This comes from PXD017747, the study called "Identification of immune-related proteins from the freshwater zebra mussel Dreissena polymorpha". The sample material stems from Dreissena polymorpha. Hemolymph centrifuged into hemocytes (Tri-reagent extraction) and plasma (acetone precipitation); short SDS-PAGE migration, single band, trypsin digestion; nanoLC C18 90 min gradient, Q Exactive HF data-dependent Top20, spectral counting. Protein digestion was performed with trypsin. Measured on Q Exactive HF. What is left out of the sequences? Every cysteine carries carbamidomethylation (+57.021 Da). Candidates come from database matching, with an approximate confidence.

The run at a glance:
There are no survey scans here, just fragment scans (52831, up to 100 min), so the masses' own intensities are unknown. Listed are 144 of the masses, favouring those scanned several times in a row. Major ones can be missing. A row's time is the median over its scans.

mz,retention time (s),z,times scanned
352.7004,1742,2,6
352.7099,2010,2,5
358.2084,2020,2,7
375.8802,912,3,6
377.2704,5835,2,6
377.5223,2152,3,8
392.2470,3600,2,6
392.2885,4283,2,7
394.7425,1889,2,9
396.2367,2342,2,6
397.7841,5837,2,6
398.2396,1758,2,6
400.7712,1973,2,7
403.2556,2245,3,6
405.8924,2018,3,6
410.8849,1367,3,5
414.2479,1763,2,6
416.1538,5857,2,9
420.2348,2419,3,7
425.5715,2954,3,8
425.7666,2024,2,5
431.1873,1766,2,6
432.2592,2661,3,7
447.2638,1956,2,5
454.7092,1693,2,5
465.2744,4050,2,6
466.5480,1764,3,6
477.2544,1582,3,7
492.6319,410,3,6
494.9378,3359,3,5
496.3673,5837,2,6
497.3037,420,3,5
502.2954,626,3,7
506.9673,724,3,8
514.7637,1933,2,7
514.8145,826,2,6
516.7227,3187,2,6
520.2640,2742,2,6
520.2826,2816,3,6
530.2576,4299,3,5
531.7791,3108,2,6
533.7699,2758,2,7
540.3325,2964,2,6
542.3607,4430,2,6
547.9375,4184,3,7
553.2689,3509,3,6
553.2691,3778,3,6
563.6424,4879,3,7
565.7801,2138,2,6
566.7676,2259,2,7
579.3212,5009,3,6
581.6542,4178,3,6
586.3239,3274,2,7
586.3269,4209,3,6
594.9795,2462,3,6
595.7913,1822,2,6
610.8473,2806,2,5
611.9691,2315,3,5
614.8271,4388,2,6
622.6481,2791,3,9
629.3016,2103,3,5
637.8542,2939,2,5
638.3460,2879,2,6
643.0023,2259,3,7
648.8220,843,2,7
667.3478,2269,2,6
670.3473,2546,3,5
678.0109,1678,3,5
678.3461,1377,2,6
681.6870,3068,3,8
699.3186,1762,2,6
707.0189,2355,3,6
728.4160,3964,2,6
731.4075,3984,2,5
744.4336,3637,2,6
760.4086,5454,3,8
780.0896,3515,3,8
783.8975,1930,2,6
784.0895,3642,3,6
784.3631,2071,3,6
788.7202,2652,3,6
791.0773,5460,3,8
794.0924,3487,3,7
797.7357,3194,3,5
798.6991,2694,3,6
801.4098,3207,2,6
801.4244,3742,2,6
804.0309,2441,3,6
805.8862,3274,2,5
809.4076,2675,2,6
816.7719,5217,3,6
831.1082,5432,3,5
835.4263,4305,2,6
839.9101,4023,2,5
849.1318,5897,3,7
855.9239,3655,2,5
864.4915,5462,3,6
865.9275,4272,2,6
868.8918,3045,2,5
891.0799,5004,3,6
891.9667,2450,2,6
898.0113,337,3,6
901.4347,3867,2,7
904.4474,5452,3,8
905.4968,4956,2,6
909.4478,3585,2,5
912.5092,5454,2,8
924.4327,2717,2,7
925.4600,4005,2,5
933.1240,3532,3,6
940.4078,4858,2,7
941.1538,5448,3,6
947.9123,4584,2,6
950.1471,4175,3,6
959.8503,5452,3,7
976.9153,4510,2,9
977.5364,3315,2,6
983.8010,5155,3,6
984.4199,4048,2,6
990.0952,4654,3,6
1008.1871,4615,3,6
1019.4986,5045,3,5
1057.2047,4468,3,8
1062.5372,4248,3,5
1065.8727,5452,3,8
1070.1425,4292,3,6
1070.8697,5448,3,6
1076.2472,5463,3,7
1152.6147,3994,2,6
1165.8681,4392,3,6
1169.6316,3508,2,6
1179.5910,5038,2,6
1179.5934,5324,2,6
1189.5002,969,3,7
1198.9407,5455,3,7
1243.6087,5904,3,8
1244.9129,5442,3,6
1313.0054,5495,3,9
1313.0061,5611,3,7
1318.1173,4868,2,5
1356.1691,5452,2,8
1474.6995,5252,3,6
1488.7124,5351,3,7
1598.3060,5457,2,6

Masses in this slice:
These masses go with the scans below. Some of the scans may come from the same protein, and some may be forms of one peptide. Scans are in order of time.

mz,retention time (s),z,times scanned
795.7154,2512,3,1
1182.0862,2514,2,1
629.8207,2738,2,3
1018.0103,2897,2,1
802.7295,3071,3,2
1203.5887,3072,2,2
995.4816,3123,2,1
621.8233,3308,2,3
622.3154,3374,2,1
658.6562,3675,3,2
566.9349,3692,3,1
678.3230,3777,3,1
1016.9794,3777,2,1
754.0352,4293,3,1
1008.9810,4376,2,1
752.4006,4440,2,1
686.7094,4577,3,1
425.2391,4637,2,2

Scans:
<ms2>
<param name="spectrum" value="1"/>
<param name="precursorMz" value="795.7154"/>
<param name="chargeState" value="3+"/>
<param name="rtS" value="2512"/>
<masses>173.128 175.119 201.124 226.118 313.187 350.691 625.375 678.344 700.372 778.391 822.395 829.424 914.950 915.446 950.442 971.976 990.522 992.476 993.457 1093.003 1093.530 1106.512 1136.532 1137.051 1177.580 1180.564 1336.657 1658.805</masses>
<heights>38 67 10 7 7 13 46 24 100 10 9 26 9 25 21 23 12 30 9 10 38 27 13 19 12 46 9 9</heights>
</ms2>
Labelled peaks: none
Likeliest peptide: unassigned

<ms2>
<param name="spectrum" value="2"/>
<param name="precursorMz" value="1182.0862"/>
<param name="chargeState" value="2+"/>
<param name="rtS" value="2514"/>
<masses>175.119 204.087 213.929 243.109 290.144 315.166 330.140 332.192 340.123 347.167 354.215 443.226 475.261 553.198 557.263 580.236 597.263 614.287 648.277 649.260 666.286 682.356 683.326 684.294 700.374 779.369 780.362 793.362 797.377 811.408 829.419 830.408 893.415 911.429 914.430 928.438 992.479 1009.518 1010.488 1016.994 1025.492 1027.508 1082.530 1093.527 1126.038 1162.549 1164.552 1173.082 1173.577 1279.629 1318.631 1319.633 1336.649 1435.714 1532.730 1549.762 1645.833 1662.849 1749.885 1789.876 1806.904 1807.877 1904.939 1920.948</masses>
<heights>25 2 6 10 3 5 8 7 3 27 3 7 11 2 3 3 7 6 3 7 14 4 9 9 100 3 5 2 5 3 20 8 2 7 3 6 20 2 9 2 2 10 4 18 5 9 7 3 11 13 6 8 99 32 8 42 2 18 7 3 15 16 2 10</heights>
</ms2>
Labelled peaks: 175.119 = y1; 243.109 = internal NQ; 290.144 = y2; 315.166 = b3; 330.140 = y3-NH3; 347.167 = y3; 354.215 = internal PQK; 443.226 = b4; 475.261 = y4; 557.263 = b5; 597.263 = b6-NH3; 614.287 = b6; 682.356 = y6-H2O; 684.294 = b7-NH3; 700.374 = y6; 797.377 = b8-NH3; 811.408 = y7-H2O; 829.419 = y7; 911.429 = b9-NH3; 928.438 = b9; 992.479 = y8; 1009.518 = b10-H2O; 1010.488 = b10-NH3; 1027.508 = b10; 1093.527 = y9; 1162.549 = y10-H2O; 1173.082 = precursor-H2O++; 1173.577 = precursor-NH3++; 1279.629 = y11; 1318.631 = y12-H2O; 1319.633 = y12-NH3; 1336.649 = y12; 1435.714 = y13; 1532.730 = y14-NH3; 1549.762 = y14; 1645.833 = y15-NH3; 1662.849 = y15; 1749.885 = y16; 1789.876 = y17-NH3; 1806.904 = y17; 1920.948 = y18
Likeliest peptide: ISNQNGSLNVGVSTYEPQKGDR
Probability correct: 99%
Lower-ranked matches: none close
Source protein: Transcobalamin-like C-terminal domain-containing protein (DPMN_089122, A0A9D4KVD0)

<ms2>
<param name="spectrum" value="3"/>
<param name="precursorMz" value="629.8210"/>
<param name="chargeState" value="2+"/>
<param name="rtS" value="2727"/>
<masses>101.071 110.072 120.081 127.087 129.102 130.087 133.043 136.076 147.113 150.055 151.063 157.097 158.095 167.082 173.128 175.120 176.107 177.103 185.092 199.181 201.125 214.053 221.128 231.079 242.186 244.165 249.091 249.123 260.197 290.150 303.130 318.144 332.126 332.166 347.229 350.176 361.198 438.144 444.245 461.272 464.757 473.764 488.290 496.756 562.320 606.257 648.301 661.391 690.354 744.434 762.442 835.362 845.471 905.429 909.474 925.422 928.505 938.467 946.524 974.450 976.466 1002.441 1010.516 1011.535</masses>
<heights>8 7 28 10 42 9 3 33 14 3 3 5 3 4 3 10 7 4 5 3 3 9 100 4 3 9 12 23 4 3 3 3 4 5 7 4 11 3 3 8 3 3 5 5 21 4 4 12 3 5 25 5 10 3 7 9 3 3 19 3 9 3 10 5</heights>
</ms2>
Labelled peaks: 120.081 = immonium F; 129.102 = y1-H2O; 130.087 = y1-NH3; 147.113 = y1; 173.128 = internal TV-CO; 201.125 = internal TV; 221.128 = a2; 231.079 = internal TM(+15.99)-H2O; 242.186 = y2-H2O; 249.091 = internal TM(+15.99); 249.123 = b2; 260.197 = y2; 303.130 = internal TNS; 347.229 = y3; 444.245 = y4-NH3; 461.272 = y4; 496.756 = y9-H2O++; 562.320 = y5; 661.391 = y6; 762.442 = y7; 845.471 = y8-CH4SO; 909.474 = y8; 946.524 = y9-CH4SO; 1010.516 = y9
Likeliest peptide: TFTM(+15.99)TVTNSLK
Probability correct: 99%
Lower-ranked matches: none close
Source protein: Transcobalamin-like C-terminal domain-containing protein (DPMN_089122, A0A9D4KVD0)

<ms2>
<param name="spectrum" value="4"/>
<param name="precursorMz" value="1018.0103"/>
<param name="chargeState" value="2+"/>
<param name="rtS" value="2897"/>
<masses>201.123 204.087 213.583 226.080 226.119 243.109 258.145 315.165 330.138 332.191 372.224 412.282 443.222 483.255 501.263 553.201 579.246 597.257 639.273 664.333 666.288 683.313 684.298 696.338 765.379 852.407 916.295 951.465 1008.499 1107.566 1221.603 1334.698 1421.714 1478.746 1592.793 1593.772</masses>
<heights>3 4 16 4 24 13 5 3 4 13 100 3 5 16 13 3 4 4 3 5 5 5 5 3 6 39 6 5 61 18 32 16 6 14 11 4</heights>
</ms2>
Relative to scan 2, this peptide measures about 328.15 Da lighter. Shared peaks include scan 2's b3 and b4. Shifted by that mass: scan 2's y6 to 372.224 (y3 here), y7 to 501.263 (y4 here), y8 to 664.333 (y5 here), y9 to 765.379 (y6 here), y11 to 951.465 (y8 here).
Labelled peaks: 201.123 = b2; 226.119 = internal PQ; 243.109 = internal NQ; 258.145 = y2-NH3; 315.165 = b3; 330.138 = internal SNQ; 372.224 = y3; 443.222 = b4; 483.255 = y4-H2O; 501.263 = y4; 597.257 = b6-NH3; 664.333 = y5; 683.313 = b7-H2O; 684.298 = b7-NH3; 765.379 = y6; 852.407 = y7; 951.465 = y8; 1008.499 = y9; 1107.566 = y10; 1221.603 = y11; 1334.698 = y12; 1421.714 = y13; 1478.746 = y14; 1592.793 = y15
Likeliest peptide: ISNQNGSLNVGVSTYEPQK
Probability correct: 99%
Lower-ranked matches: none close
Source protein: Transcobalamin-like C-terminal domain-containing protein (DPMN_089122, A0A9D4KVD0)

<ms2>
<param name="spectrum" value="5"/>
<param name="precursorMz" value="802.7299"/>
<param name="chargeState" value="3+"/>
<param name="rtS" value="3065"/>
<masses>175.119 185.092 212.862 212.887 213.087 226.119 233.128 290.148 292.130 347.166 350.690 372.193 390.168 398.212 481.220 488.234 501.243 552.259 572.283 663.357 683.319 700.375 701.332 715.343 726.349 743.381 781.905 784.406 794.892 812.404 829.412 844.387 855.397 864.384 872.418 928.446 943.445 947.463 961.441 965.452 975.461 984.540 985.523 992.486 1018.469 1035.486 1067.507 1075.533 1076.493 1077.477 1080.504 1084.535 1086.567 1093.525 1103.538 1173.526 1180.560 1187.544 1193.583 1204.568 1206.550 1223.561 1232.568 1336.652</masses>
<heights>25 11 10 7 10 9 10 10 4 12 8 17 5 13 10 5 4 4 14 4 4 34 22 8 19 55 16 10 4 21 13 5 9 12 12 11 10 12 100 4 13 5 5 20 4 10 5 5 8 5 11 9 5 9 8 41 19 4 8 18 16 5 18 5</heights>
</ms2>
Against scan 2, this peptide measures about 43.01 Da heavier. Shared peaks include scan 2's b9, y1, y2 and y3. Moved by the same mass: scan 2's y6 to 743.381, y7 to 872.418, y8 to 1035.486.
Labelled peaks: 175.119 = y1; 290.148 = y2; 347.166 = y3; 372.193 = y6++; 390.168 = internal YEP; 501.243 = y4-NH3; 683.319 = b7-H2O; 701.332 = b7; 726.349 = y6-NH3; 743.381 = y6; 855.397 = y7-NH3; 872.418 = y7; 928.446 = b9; 1018.469 = y8-NH3; 1035.486 = y8; 1067.507 = b11-NH3; 1084.535 = b11; 1103.538 = y20++; 1206.550 = y10-NH3; 1223.561 = y10
Likeliest peptide: ISNQNGSLNVGVSTYEPQK(+43.01)GDR
Probability correct: 90%
Lower-ranked matches: none close
Source protein: Transcobalamin-like C-terminal domain-containing protein (DPMN_089122, A0A9D4KVD0)

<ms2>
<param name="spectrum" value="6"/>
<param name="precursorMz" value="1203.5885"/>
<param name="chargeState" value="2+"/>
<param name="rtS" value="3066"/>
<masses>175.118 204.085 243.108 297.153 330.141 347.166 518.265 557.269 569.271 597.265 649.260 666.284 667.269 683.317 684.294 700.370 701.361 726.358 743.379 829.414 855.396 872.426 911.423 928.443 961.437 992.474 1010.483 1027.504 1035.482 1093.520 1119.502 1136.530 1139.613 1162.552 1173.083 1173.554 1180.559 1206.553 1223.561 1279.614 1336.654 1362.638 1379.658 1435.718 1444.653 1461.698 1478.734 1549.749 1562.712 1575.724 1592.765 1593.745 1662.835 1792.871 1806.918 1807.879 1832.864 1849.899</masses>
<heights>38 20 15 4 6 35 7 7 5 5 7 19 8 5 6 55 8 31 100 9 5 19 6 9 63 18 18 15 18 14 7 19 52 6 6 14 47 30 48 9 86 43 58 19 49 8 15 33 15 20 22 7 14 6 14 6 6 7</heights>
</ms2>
The same neutral mass as scan 5, at another charge and at about the same time. The peaks in common include that scan's b9, y1, y3, y6, y7, y8 and y10.
Labelled peaks: 175.118 = y1; 243.108 = internal NQ; 297.153 = b3-H2O; 330.141 = y3-NH3; 347.166 = y3; 518.265 = y4; 557.269 = b5; 569.271 = internal PQK(+43.01)GD; 597.265 = b6-NH3; 683.317 = b7-H2O; 684.294 = b7-NH3; 726.358 = y6-NH3; 743.379 = y6; 855.396 = y7-NH3; 872.426 = y7; 911.423 = b9-NH3; 928.443 = b9; 1010.483 = b10-NH3; 1027.504 = b10; 1035.482 = y8; 1119.502 = y9-NH3; 1136.530 = y9; 1206.553 = y10-NH3; 1223.561 = y10; 1362.638 = y12-NH3; 1379.658 = y12; 1461.698 = y13-NH3; 1478.734 = y13; 1575.724 = y14-NH3; 1592.765 = y14; 1792.871 = y16; 1832.864 = y17-NH3; 1849.899 = y17
Likeliest peptide: ISNQNGSLNVGVSTYEPQK(+43.01)GDR
Probability correct: 90%
Lower-ranked matches: none close
Source protein: Transcobalamin-like C-terminal domain-containing protein (DPMN_089122, A0A9D4KVD0)

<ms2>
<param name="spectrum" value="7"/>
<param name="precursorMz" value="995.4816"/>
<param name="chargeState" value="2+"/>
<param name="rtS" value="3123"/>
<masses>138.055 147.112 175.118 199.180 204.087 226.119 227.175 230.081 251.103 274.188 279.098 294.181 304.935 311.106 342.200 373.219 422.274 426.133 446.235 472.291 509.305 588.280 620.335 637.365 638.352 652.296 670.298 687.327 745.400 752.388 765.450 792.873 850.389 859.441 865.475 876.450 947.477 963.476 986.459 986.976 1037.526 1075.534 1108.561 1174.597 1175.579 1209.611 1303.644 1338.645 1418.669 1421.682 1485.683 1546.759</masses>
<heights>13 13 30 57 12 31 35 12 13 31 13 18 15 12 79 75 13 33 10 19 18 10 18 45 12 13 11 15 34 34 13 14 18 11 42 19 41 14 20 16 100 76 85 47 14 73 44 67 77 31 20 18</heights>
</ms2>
Labelled peaks: 147.112 = y1; 199.180 = a2; 227.175 = b2; 251.103 = internal DY-CO; 279.098 = internal DY; 294.181 = y2; 311.106 = internal YM(+15.99); 342.200 = b3; 422.274 = y3; 426.133 = internal DYM(+15.99); 509.305 = y4; 620.335 = y5-NH3; 637.365 = y5; 652.296 = b5; 752.388 = y6; 865.475 = y7; 963.476 = y8-NH3; 986.459 = precursor-H2O++; 986.976 = precursor-NH3++; 1037.526 = y9; 1108.561 = y10; 1209.611 = y11; 1338.645 = y12; 1421.682 = y13-CH4SO; 1485.683 = y13
Likeliest peptide: LIDYM(+15.99)ETAGDIDQSKFK
Probability correct: 99%
Lower-ranked matches: none close
Source protein: Transcobalamin-like C-terminal domain-containing protein (DPMN_089122, A0A9D4KVD0)

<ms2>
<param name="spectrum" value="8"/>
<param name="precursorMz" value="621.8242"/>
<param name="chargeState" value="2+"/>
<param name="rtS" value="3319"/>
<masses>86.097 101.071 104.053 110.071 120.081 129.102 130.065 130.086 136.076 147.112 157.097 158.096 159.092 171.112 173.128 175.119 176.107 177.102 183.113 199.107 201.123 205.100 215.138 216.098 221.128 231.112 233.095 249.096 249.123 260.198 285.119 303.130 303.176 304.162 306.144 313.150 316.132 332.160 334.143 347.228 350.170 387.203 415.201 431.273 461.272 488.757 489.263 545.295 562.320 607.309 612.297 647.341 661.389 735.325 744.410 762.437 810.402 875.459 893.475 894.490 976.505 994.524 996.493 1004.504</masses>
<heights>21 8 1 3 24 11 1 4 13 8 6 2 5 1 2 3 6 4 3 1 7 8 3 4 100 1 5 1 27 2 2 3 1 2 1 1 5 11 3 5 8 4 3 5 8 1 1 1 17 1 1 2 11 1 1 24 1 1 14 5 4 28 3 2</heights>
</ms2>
Relative to scan 3, this peptide measures about 15.99 Da lighter. The peaks in common include scan 3's b2, y1, y2, y3, y4, y5, y6 and y7. Shifted by that mass: that scan's y8 to 893.475, y9 to 994.524.
Labelled peaks: 86.097 = immonium L/I; 104.053 = immonium M; 120.081 = immonium F; 129.102 = y1-H2O; 130.086 = y1-NH3; 147.112 = y1; 173.128 = internal TV-CO; 183.113 = internal TV-H2O; 201.123 = internal TV; 205.100 = internal TM-CO; 216.098 = internal TN; 221.128 = a2; 231.112 = b2-H2O; 233.095 = internal TM; 249.123 = b2; 260.198 = y2; 285.119 = internal TNS-H2O; 303.130 = internal TNS; 316.132 = internal TMT-H2O; 332.160 = b3-H2O; 334.143 = internal TMT; 347.228 = y3; 350.170 = b3; 461.272 = y4; 488.757 = y9-H2O++; 489.263 = y9-H2O++ 13C; 545.295 = y5-NH3; 562.320 = y5; 661.389 = y6; 762.437 = y7; 875.459 = y8-H2O; 893.475 = y8; 976.505 = y9-H2O; 994.524 = y9
Likeliest peptide: TFTMTVTNSLK
Probability correct: 99%
Lower-ranked matches: none close
Source protein: Transcobalamin-like C-terminal domain-containing protein (DPMN_089122, A0A9D4KVD0)

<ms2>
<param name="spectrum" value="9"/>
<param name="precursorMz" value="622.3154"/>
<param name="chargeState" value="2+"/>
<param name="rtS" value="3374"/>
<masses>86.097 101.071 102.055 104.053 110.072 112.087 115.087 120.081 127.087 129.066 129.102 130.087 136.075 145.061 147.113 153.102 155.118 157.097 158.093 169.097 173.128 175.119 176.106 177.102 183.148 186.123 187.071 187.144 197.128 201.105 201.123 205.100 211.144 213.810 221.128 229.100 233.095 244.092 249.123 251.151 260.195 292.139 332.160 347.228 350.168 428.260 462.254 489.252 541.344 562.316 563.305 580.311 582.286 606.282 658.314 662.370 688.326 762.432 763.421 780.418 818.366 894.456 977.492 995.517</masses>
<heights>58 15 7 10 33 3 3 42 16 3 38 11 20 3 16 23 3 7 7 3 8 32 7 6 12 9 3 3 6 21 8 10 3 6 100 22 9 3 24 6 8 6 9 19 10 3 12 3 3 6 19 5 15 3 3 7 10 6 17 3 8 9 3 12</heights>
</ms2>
Compared with scan 8, this peptide measures about 0.98 Da heavier. Shared peaks include scan 8's b2, b3, y1, y2 and y3. Shifted by that mass: that scan's y4 to 462.254, y5 to 563.305, y6 to 662.370, y7 to 763.421, y8 to 894.456.
Labelled peaks: 86.097 = immonium L/I; 104.053 = immonium M; 120.081 = immonium F; 129.102 = y1-H2O; 130.087 = y1-NH3; 147.113 = y1; 173.128 = internal TV-CO; 201.123 = internal TV; 205.100 = internal TM-CO; 221.128 = a2; 233.095 = internal TM; 249.123 = b2; 260.195 = y2; 332.160 = b3-H2O; 347.228 = y3; 350.168 = b3; 462.254 = y4; 489.252 = y9-H2O++; 563.305 = y5; 662.370 = y6; 763.421 = y7; 894.456 = y8; 977.492 = y9-H2O; 995.517 = y9
Likeliest peptide: TFTMTVTN(+0.98)SLK
Probability correct: 99%
Lower-ranked matches: none close
Source protein: Transcobalamin-like C-terminal domain-containing protein (DPMN_089122, A0A9D4KVD0)

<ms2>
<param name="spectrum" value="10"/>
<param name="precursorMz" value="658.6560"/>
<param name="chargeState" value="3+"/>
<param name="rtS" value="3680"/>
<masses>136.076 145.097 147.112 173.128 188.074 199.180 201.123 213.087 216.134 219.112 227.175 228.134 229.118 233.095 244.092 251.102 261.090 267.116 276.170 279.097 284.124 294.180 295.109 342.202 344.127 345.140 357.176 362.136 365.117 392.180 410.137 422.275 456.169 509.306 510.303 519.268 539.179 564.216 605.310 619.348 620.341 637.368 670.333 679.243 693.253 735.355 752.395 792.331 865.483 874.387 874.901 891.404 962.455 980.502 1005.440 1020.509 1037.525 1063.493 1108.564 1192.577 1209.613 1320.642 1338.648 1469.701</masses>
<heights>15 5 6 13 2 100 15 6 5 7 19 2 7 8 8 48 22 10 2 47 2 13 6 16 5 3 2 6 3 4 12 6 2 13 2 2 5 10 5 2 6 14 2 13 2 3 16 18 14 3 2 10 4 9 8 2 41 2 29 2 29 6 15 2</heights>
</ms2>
Relative to scan 7, this peptide measures about 16.00 Da lighter. Shared peaks include that scan's y4, y5, y6, y7, y9, y10, y11 and y12. Moved by the same mass: scan 7's y13 to 1469.701.
Labelled peaks: 136.076 = immonium Y; 147.112 = y1; 199.180 = a2; 201.123 = internal ID-CO; 216.134 = internal SK; 227.175 = b2; 229.118 = internal ID; 233.095 = internal ME-CO; 244.092 = internal DQ; 251.102 = internal DY-CO; 261.090 = internal ME; 267.116 = internal YM-CO; 276.170 = y2-H2O; 279.097 = internal DY; 294.180 = y2; 295.109 = internal YM; 342.202 = b3; 344.127 = internal MET-H2O; 345.140 = internal TAGD; 357.176 = internal IDQ; 362.136 = internal MET; 392.180 = internal IDY; 410.137 = internal DYM; 422.275 = y3; 509.306 = y4; 519.268 = y9++; 539.179 = internal DYME; 605.310 = y11++; 619.348 = y5-H2O; 620.341 = y5-NH3; 637.368 = y5; 735.355 = y13++; 752.395 = y6; 865.483 = y7; 874.387 = y15++; 980.502 = y8; 1020.509 = y9-NH3; 1037.525 = y9; 1108.564 = y10; 1192.577 = y11-NH3; 1209.613 = y11; 1320.642 = y12-H2O; 1338.648 = y12; 1469.701 = y13
Likeliest peptide: LIDYMETAGDIDQSKFK
Probability correct: 99%
Lower-ranked matches: none close
Source protein: Transcobalamin-like C-terminal domain-containing protein (DPMN_089122, A0A9D4KVD0)

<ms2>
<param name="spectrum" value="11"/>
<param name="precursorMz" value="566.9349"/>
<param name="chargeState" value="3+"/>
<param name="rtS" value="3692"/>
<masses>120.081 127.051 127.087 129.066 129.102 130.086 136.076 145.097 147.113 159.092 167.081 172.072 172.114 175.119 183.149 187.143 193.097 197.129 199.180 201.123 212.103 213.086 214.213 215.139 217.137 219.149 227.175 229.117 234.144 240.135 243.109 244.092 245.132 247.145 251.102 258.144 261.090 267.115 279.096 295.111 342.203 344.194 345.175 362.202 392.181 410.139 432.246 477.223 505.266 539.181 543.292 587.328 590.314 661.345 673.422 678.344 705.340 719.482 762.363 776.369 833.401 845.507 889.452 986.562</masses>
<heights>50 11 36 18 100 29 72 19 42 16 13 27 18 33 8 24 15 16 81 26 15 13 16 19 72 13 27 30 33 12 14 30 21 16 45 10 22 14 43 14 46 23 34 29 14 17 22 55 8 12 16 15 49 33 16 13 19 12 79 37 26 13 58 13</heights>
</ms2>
Relative to scan 10, this peptide measures about 275.16 Da lighter. Shared peaks include that scan's b2, b3 and y1. Shifted by that mass: scan 10's y4 to 234.144 (y2 here), y5 to 362.202 (y3 here), y6 to 477.223 (y4 here), y7 to 590.314 (y5 here), y8 to 705.340 (y6 here).
Labelled peaks: 129.102 = y1-H2O; 130.086 = y1-NH3; 136.076 = immonium Y; 147.113 = y1; 199.180 = a2; 227.175 = b2; 234.144 = y2; 244.092 = internal AGD; 342.203 = b3; 344.194 = y3-H2O; 345.175 = y3-NH3; 362.202 = y3; 392.181 = internal IDY; 410.139 = internal DYM; 477.223 = y4; 505.266 = b4; 539.181 = internal DYME; 590.314 = y5; 705.340 = y6; 762.363 = y7; 833.401 = y8
Likeliest peptide: LIDYMETAGDIDQSK
Probability correct: 99%
Lower-ranked matches: none close
Source protein: Transcobalamin-like C-terminal domain-containing protein (DPMN_089122, A0A9D4KVD0)

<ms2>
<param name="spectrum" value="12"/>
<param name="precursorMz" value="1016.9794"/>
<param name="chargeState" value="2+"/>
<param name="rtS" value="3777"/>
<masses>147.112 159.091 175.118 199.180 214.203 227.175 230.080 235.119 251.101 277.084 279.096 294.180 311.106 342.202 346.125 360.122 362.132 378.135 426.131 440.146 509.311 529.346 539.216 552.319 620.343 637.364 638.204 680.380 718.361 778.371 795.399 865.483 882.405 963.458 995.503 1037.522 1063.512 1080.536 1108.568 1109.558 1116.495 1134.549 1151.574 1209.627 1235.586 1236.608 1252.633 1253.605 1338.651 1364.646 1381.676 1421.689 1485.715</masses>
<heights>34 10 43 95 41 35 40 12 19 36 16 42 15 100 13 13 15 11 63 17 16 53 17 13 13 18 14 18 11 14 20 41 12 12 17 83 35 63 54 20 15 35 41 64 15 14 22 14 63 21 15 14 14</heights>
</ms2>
Compared with scan 7, the neutral mass is about 43.00 Da heavier. Recurring here: that scan's b2, b3, y1 and y2. Moved by the same mass: scan 7's y6 to 795.399, y9 to 1080.536, y10 to 1151.574, y11 to 1252.633.
Labelled peaks: 147.112 = y1; 199.180 = a2; 227.175 = b2; 251.101 = internal DY-CO; 277.084 = internal M(+15.99)E; 279.096 = internal DY; 294.180 = y2; 311.106 = internal YM(+15.99); 342.202 = b3; 360.122 = internal M(+15.99)ET-H2O; 378.135 = internal M(+15.99)ET; 539.216 = internal IDYM(+15.99); 552.319 = y4; 680.380 = y5; 778.371 = y6-NH3; 795.399 = y6; 882.405 = b7; 1063.512 = y9-NH3; 1080.536 = y9; 1134.549 = y10-NH3; 1151.574 = y10; 1235.586 = y11-NH3; 1252.633 = y11; 1364.646 = y12-NH3; 1381.676 = y12
Likeliest peptide: LIDYM(+15.99)ETAGDIDQSK(+43.01)FK
Probability correct: 65%
Lower-ranked matches: none close
Source protein: Transcobalamin-like C-terminal domain-containing protein (DPMN_089122, A0A9D4KVD0), if the peptide is right

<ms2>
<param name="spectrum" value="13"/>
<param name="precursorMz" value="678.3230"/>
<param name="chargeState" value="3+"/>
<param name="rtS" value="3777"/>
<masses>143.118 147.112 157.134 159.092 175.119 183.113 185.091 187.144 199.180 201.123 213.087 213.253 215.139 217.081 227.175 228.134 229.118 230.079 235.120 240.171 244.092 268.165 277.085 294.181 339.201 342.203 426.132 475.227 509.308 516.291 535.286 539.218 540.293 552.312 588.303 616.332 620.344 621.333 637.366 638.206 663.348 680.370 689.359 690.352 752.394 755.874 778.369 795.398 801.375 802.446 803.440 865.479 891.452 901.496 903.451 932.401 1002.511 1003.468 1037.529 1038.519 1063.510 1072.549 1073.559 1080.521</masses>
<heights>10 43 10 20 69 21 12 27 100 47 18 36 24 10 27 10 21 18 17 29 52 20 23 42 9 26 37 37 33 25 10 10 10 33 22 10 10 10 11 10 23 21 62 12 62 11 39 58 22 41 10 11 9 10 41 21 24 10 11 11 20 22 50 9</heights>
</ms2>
Relative to scan 7, this peptide measures about 43.00 Da heavier. Recurring here: that scan's b2, b3, y1 and y2. Shifted by that mass: scan 7's y4 to 552.312, y5 to 680.370, y6 to 795.398, y9 to 1080.521.
Labelled peaks: 147.112 = y1; 199.180 = a2; 227.175 = b2; 244.092 = internal AGD; 294.181 = y2; 342.203 = b3; 426.132 = internal DYM(+15.99); 535.286 = y4-NH3; 539.218 = internal IDYM(+15.99); 552.312 = y4; 588.303 = b5-CH4SO; 663.348 = y5-NH3; 680.370 = y5; 778.369 = y6-NH3; 795.398 = y6; 891.452 = y7-NH3; 1063.510 = y9-NH3; 1080.521 = y9
Likeliest peptide: LIDYM(+15.99)ETAGDIDQSK(+43.01)FK
Probability correct: 90%
Lower-ranked matches: none close
Source protein: Transcobalamin-like C-terminal domain-containing protein (DPMN_089122, A0A9D4KVD0)

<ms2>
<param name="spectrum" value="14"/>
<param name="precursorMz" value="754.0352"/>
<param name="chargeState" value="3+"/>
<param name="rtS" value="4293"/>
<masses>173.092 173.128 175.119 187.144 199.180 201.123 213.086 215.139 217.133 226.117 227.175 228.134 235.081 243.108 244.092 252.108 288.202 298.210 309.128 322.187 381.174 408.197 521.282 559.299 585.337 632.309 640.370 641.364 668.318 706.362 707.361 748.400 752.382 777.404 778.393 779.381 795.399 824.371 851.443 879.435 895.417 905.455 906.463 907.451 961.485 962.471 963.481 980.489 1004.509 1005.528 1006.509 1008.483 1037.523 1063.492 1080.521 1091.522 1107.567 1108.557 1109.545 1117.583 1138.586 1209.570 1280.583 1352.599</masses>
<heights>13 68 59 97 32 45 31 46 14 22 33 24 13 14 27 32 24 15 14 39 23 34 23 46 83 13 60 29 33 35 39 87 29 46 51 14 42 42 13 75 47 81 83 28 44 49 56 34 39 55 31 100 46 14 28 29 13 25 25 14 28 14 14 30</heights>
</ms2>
Labelled peaks: 173.092 = y1-NH3; 244.092 = internal AGD; 585.337 = b5; 748.400 = b6; 777.404 = y6-H2O; 795.399 = y6; 851.443 = a7; 879.435 = b7; 962.471 = b17++; 980.489 = a8; 1008.483 = b8; 1063.492 = y9-NH3; 1080.521 = y9; 1091.522 = b9-H2O; 1109.545 = b9; 1352.599 = b12
Likeliest peptide: SRLIDYMETAGDIDQSKFK(+43.01)
Probability correct: 25%
Lower-ranked matches: SRLIDYMETAGDIDQSK(+43.01)FK (15%)
Too few site-determining ions to place the modification firmly.
Source protein: Transcobalamin-like C-terminal domain-containing protein (DPMN_089122, A0A9D4KVD0), if the peptide is right

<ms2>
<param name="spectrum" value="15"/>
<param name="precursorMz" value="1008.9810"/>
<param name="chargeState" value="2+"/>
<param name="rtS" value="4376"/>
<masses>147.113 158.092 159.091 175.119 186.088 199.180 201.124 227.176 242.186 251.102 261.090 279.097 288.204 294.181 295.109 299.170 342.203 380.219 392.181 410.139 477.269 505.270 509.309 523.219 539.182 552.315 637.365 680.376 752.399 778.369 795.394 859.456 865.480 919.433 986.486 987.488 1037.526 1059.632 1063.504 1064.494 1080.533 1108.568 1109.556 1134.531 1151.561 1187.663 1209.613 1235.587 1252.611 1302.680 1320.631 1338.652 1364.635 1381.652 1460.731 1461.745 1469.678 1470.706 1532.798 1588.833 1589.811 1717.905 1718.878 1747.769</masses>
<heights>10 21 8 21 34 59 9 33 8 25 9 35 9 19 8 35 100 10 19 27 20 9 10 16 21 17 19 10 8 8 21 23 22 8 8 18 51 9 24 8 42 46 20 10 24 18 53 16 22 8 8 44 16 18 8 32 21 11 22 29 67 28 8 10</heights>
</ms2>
Against scan 13, this peptide measures about 16.00 Da lighter. The peaks in common include that scan's b2, b3, y1, y2, y4, y5, y6 and y9.
Labelled peaks: 147.113 = y1; 199.180 = a2; 227.176 = b2; 294.181 = y2; 342.203 = b3; 392.181 = internal IDY; 410.139 = internal DYM; 477.269 = a4; 505.270 = b4; 523.219 = internal IDYM; 539.182 = internal DYME; 552.315 = y4; 680.376 = y5; 778.369 = y6-NH3; 795.394 = y6; 919.433 = b8-H2O; 1063.504 = y9-NH3; 1080.533 = y9; 1134.531 = y10-NH3; 1151.561 = y10; 1235.587 = y11-NH3; 1252.611 = y11; 1364.635 = y12-NH3; 1381.652 = y12
Likeliest peptide: LIDYMETAGDIDQSK(+43.01)FK
Probability correct: 60%
Lower-ranked matches: none close
Source protein: Transcobalamin-like C-terminal domain-containing protein (DPMN_089122, A0A9D4KVD0), if the peptide is right

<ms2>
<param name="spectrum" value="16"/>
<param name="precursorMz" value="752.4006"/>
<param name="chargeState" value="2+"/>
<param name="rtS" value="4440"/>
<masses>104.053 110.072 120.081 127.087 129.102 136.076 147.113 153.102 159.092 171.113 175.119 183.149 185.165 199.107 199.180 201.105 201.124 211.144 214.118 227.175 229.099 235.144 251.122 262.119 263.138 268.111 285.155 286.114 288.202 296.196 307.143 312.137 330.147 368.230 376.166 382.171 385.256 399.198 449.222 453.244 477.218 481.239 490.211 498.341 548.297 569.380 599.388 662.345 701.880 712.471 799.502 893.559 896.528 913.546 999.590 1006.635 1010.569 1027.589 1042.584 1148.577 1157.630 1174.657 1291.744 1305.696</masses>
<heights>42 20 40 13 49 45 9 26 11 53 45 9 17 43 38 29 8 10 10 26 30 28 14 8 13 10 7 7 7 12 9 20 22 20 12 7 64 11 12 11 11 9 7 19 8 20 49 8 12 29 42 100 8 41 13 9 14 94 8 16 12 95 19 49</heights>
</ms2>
Labelled peaks: 104.053 = immonium M; 120.081 = immonium F; 171.113 = a2; 175.119 = y1; 183.149 = internal LP-CO; 199.107 = b2; 201.105 = internal PM-CO; 201.124 = internal SI; 211.144 = internal LP; 229.099 = internal PM; 262.119 = internal FN; 288.202 = y2; 312.137 = b3-H2O; 330.147 = b3; 368.230 = y3-NH3; 376.166 = internal PMF; 385.256 = y3; 449.222 = a4; 477.218 = b4; 490.211 = internal PMFN; 498.341 = y4; 599.388 = y5; 701.880 = y12++; 712.471 = y6; 799.502 = y7; 896.528 = y8-NH3; 913.546 = y8; 1010.569 = y9-NH3; 1027.589 = y9; 1157.630 = y10-NH3; 1174.657 = y10; 1305.696 = y11
Likeliest peptide: TPMFNNSITLPIR
Probability correct: 99%
Lower-ranked matches: none close
Source protein: Transcobalamin-like C-terminal domain-containing protein (DPMN_089122, A0A9D4KVD0)

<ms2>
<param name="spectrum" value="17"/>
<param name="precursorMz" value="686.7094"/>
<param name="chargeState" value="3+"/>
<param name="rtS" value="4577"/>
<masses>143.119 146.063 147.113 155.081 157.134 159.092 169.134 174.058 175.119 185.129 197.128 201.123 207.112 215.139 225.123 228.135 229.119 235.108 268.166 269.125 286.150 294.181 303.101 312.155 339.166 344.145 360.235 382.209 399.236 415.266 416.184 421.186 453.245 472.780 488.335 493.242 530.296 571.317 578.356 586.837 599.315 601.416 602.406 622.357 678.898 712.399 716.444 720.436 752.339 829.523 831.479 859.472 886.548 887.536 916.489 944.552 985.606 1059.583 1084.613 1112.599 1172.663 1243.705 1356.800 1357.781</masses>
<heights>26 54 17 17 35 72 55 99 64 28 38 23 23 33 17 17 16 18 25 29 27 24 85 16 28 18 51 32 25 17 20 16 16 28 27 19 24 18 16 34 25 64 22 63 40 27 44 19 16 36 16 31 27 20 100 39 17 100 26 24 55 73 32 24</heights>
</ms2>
Labelled peaks: 147.113 = y1; 312.155 = internal PVD; 530.296 = y9++; 586.837 = y10++; 622.357 = y11++; 678.898 = y12++; 916.489 = y16++; 1059.583 = y9; 1172.663 = y10; 1243.705 = y11; 1356.800 = y12
Likeliest peptide: KPVDM(+15.99)NIAINNIKNSKNK selected as M+1
Probability correct: 50%
Lower-ranked matches: none close
Source protein: receptor protein-tyrosine kinase (DPMN_025066, A0A9D4LP41), if the peptide is right

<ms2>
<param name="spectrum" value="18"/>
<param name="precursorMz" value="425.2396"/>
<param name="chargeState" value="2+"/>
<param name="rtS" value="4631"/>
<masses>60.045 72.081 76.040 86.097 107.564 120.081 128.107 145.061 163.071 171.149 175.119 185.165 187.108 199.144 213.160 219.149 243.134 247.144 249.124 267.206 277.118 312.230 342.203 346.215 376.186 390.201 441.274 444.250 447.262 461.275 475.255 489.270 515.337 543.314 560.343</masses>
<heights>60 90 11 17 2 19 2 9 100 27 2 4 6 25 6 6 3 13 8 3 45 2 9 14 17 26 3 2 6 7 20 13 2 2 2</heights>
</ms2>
Labelled peaks: 60.045 = immonium S; 72.081 = immonium V; 76.040 = y1; 86.097 = immonium L/I; 120.081 = immonium F; 145.061 = y2-H2O; 163.071 = y2; 171.149 = a2; 185.165 = internal LV-CO; 187.108 = internal VS; 199.144 = b2; 213.160 = internal LV; 219.149 = internal VF-CO; 243.134 = internal EL; 247.144 = internal VF; 249.124 = internal FE-CO; 277.118 = internal FE; 342.203 = internal ELV; 346.215 = b3; 376.186 = internal VFE; 390.201 = internal FEL; 447.262 = a4; 475.255 = b4; 489.270 = internal VFEL
Likeliest peptide: VVFELVSG
Probability correct: 98%
Lower-ranked matches: none close
Source protein: Transcobalamin-like C-terminal domain-containing protein (DPMN_089122, A0A9D4KVD0)

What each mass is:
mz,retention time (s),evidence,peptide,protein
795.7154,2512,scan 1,unknown,-
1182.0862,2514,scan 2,ISNQNGSLNVGVSTYEPQKGDR,Transcobalamin-like C-terminal domain-containing protein (A0A9D4KVD0)
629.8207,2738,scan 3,TFTM(+15.99)TVTNSLK,Transcobalamin-like C-terminal domain-containing protein (A0A9D4KVD0)
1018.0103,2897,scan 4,ISNQNGSLNVGVSTYEPQK,Transcobalamin-like C-terminal domain-containing protein (A0A9D4KVD0)
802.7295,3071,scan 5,ISNQNGSLNVGVSTYEPQK(+43.01)GDR,Transcobalamin-like C-terminal domain-containing protein (A0A9D4KVD0)
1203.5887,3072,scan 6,ISNQNGSLNVGVSTYEPQK(+43.01)GDR,Transcobalamin-like C-terminal domain-containing protein (A0A9D4KVD0)
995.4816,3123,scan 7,LIDYM(+15.99)ETAGDIDQSKFK,Transcobalamin-like C-terminal domain-containing protein (A0A9D4KVD0)
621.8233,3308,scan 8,TFTMTVTNSLK,Transcobalamin-like C-terminal domain-containing protein (A0A9D4KVD0)
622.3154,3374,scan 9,TFTMTVTN(+0.98)SLK,Transcobalamin-like C-terminal domain-containing protein (A0A9D4KVD0)
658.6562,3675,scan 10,LIDYMETAGDIDQSKFK,Transcobalamin-like C-terminal domain-containing protein (A0A9D4KVD0)
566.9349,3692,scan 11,LIDYMETAGDIDQSK,Transcobalamin-like C-terminal domain-containing protein (A0A9D4KVD0)
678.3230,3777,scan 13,LIDYM(+15.99)ETAGDIDQSK(+43.01)FK,Transcobalamin-like C-terminal domain-containing protein (A0A9D4KVD0)
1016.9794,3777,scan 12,LIDYM(+15.99)ETAGDIDQSK(+43.01)FK (uncertain),"Transcobalamin-like C-terminal domain-containing protein (A0A9D4KVD0), if the peptide is right"
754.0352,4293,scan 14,SRLIDYMETAGDIDQSKFK(+43.01) (only a guess),"Transcobalamin-like C-terminal domain-containing protein (A0A9D4KVD0), if the peptide is right"
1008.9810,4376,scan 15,LIDYMETAGDIDQSK(+43.01)FK (uncertain),"Transcobalamin-like C-terminal domain-containing protein (A0A9D4KVD0), if the peptide is right"
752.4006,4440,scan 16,TPMFNNSITLPIR,Transcobalamin-like C-terminal domain-containing protein (A0A9D4KVD0)
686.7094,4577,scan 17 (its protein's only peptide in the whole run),KPVDM(+15.99)NIAINNIKNSKNK selected as M+1 (only a guess),"receptor protein-tyrosine kinase (A0A9D4LP41), if the peptide is right (rests on one peptide)"
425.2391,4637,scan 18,VVFELVSG,Transcobalamin-like C-terminal domain-containing protein (A0A9D4KVD0)

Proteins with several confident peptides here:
- Scans 2, 3, 4, 5, 6, 7, 8, 9, 10, 11, 13, 16 and 18: 7 peptides of Transcobalamin-like C-terminal domain-containing protein (DPMN_089122, A0A9D4KVD0). These scans cover residues 32-55, 61-77 and 110-139 of its 139 residues. Scans 12, 14 and 15 may belong here too.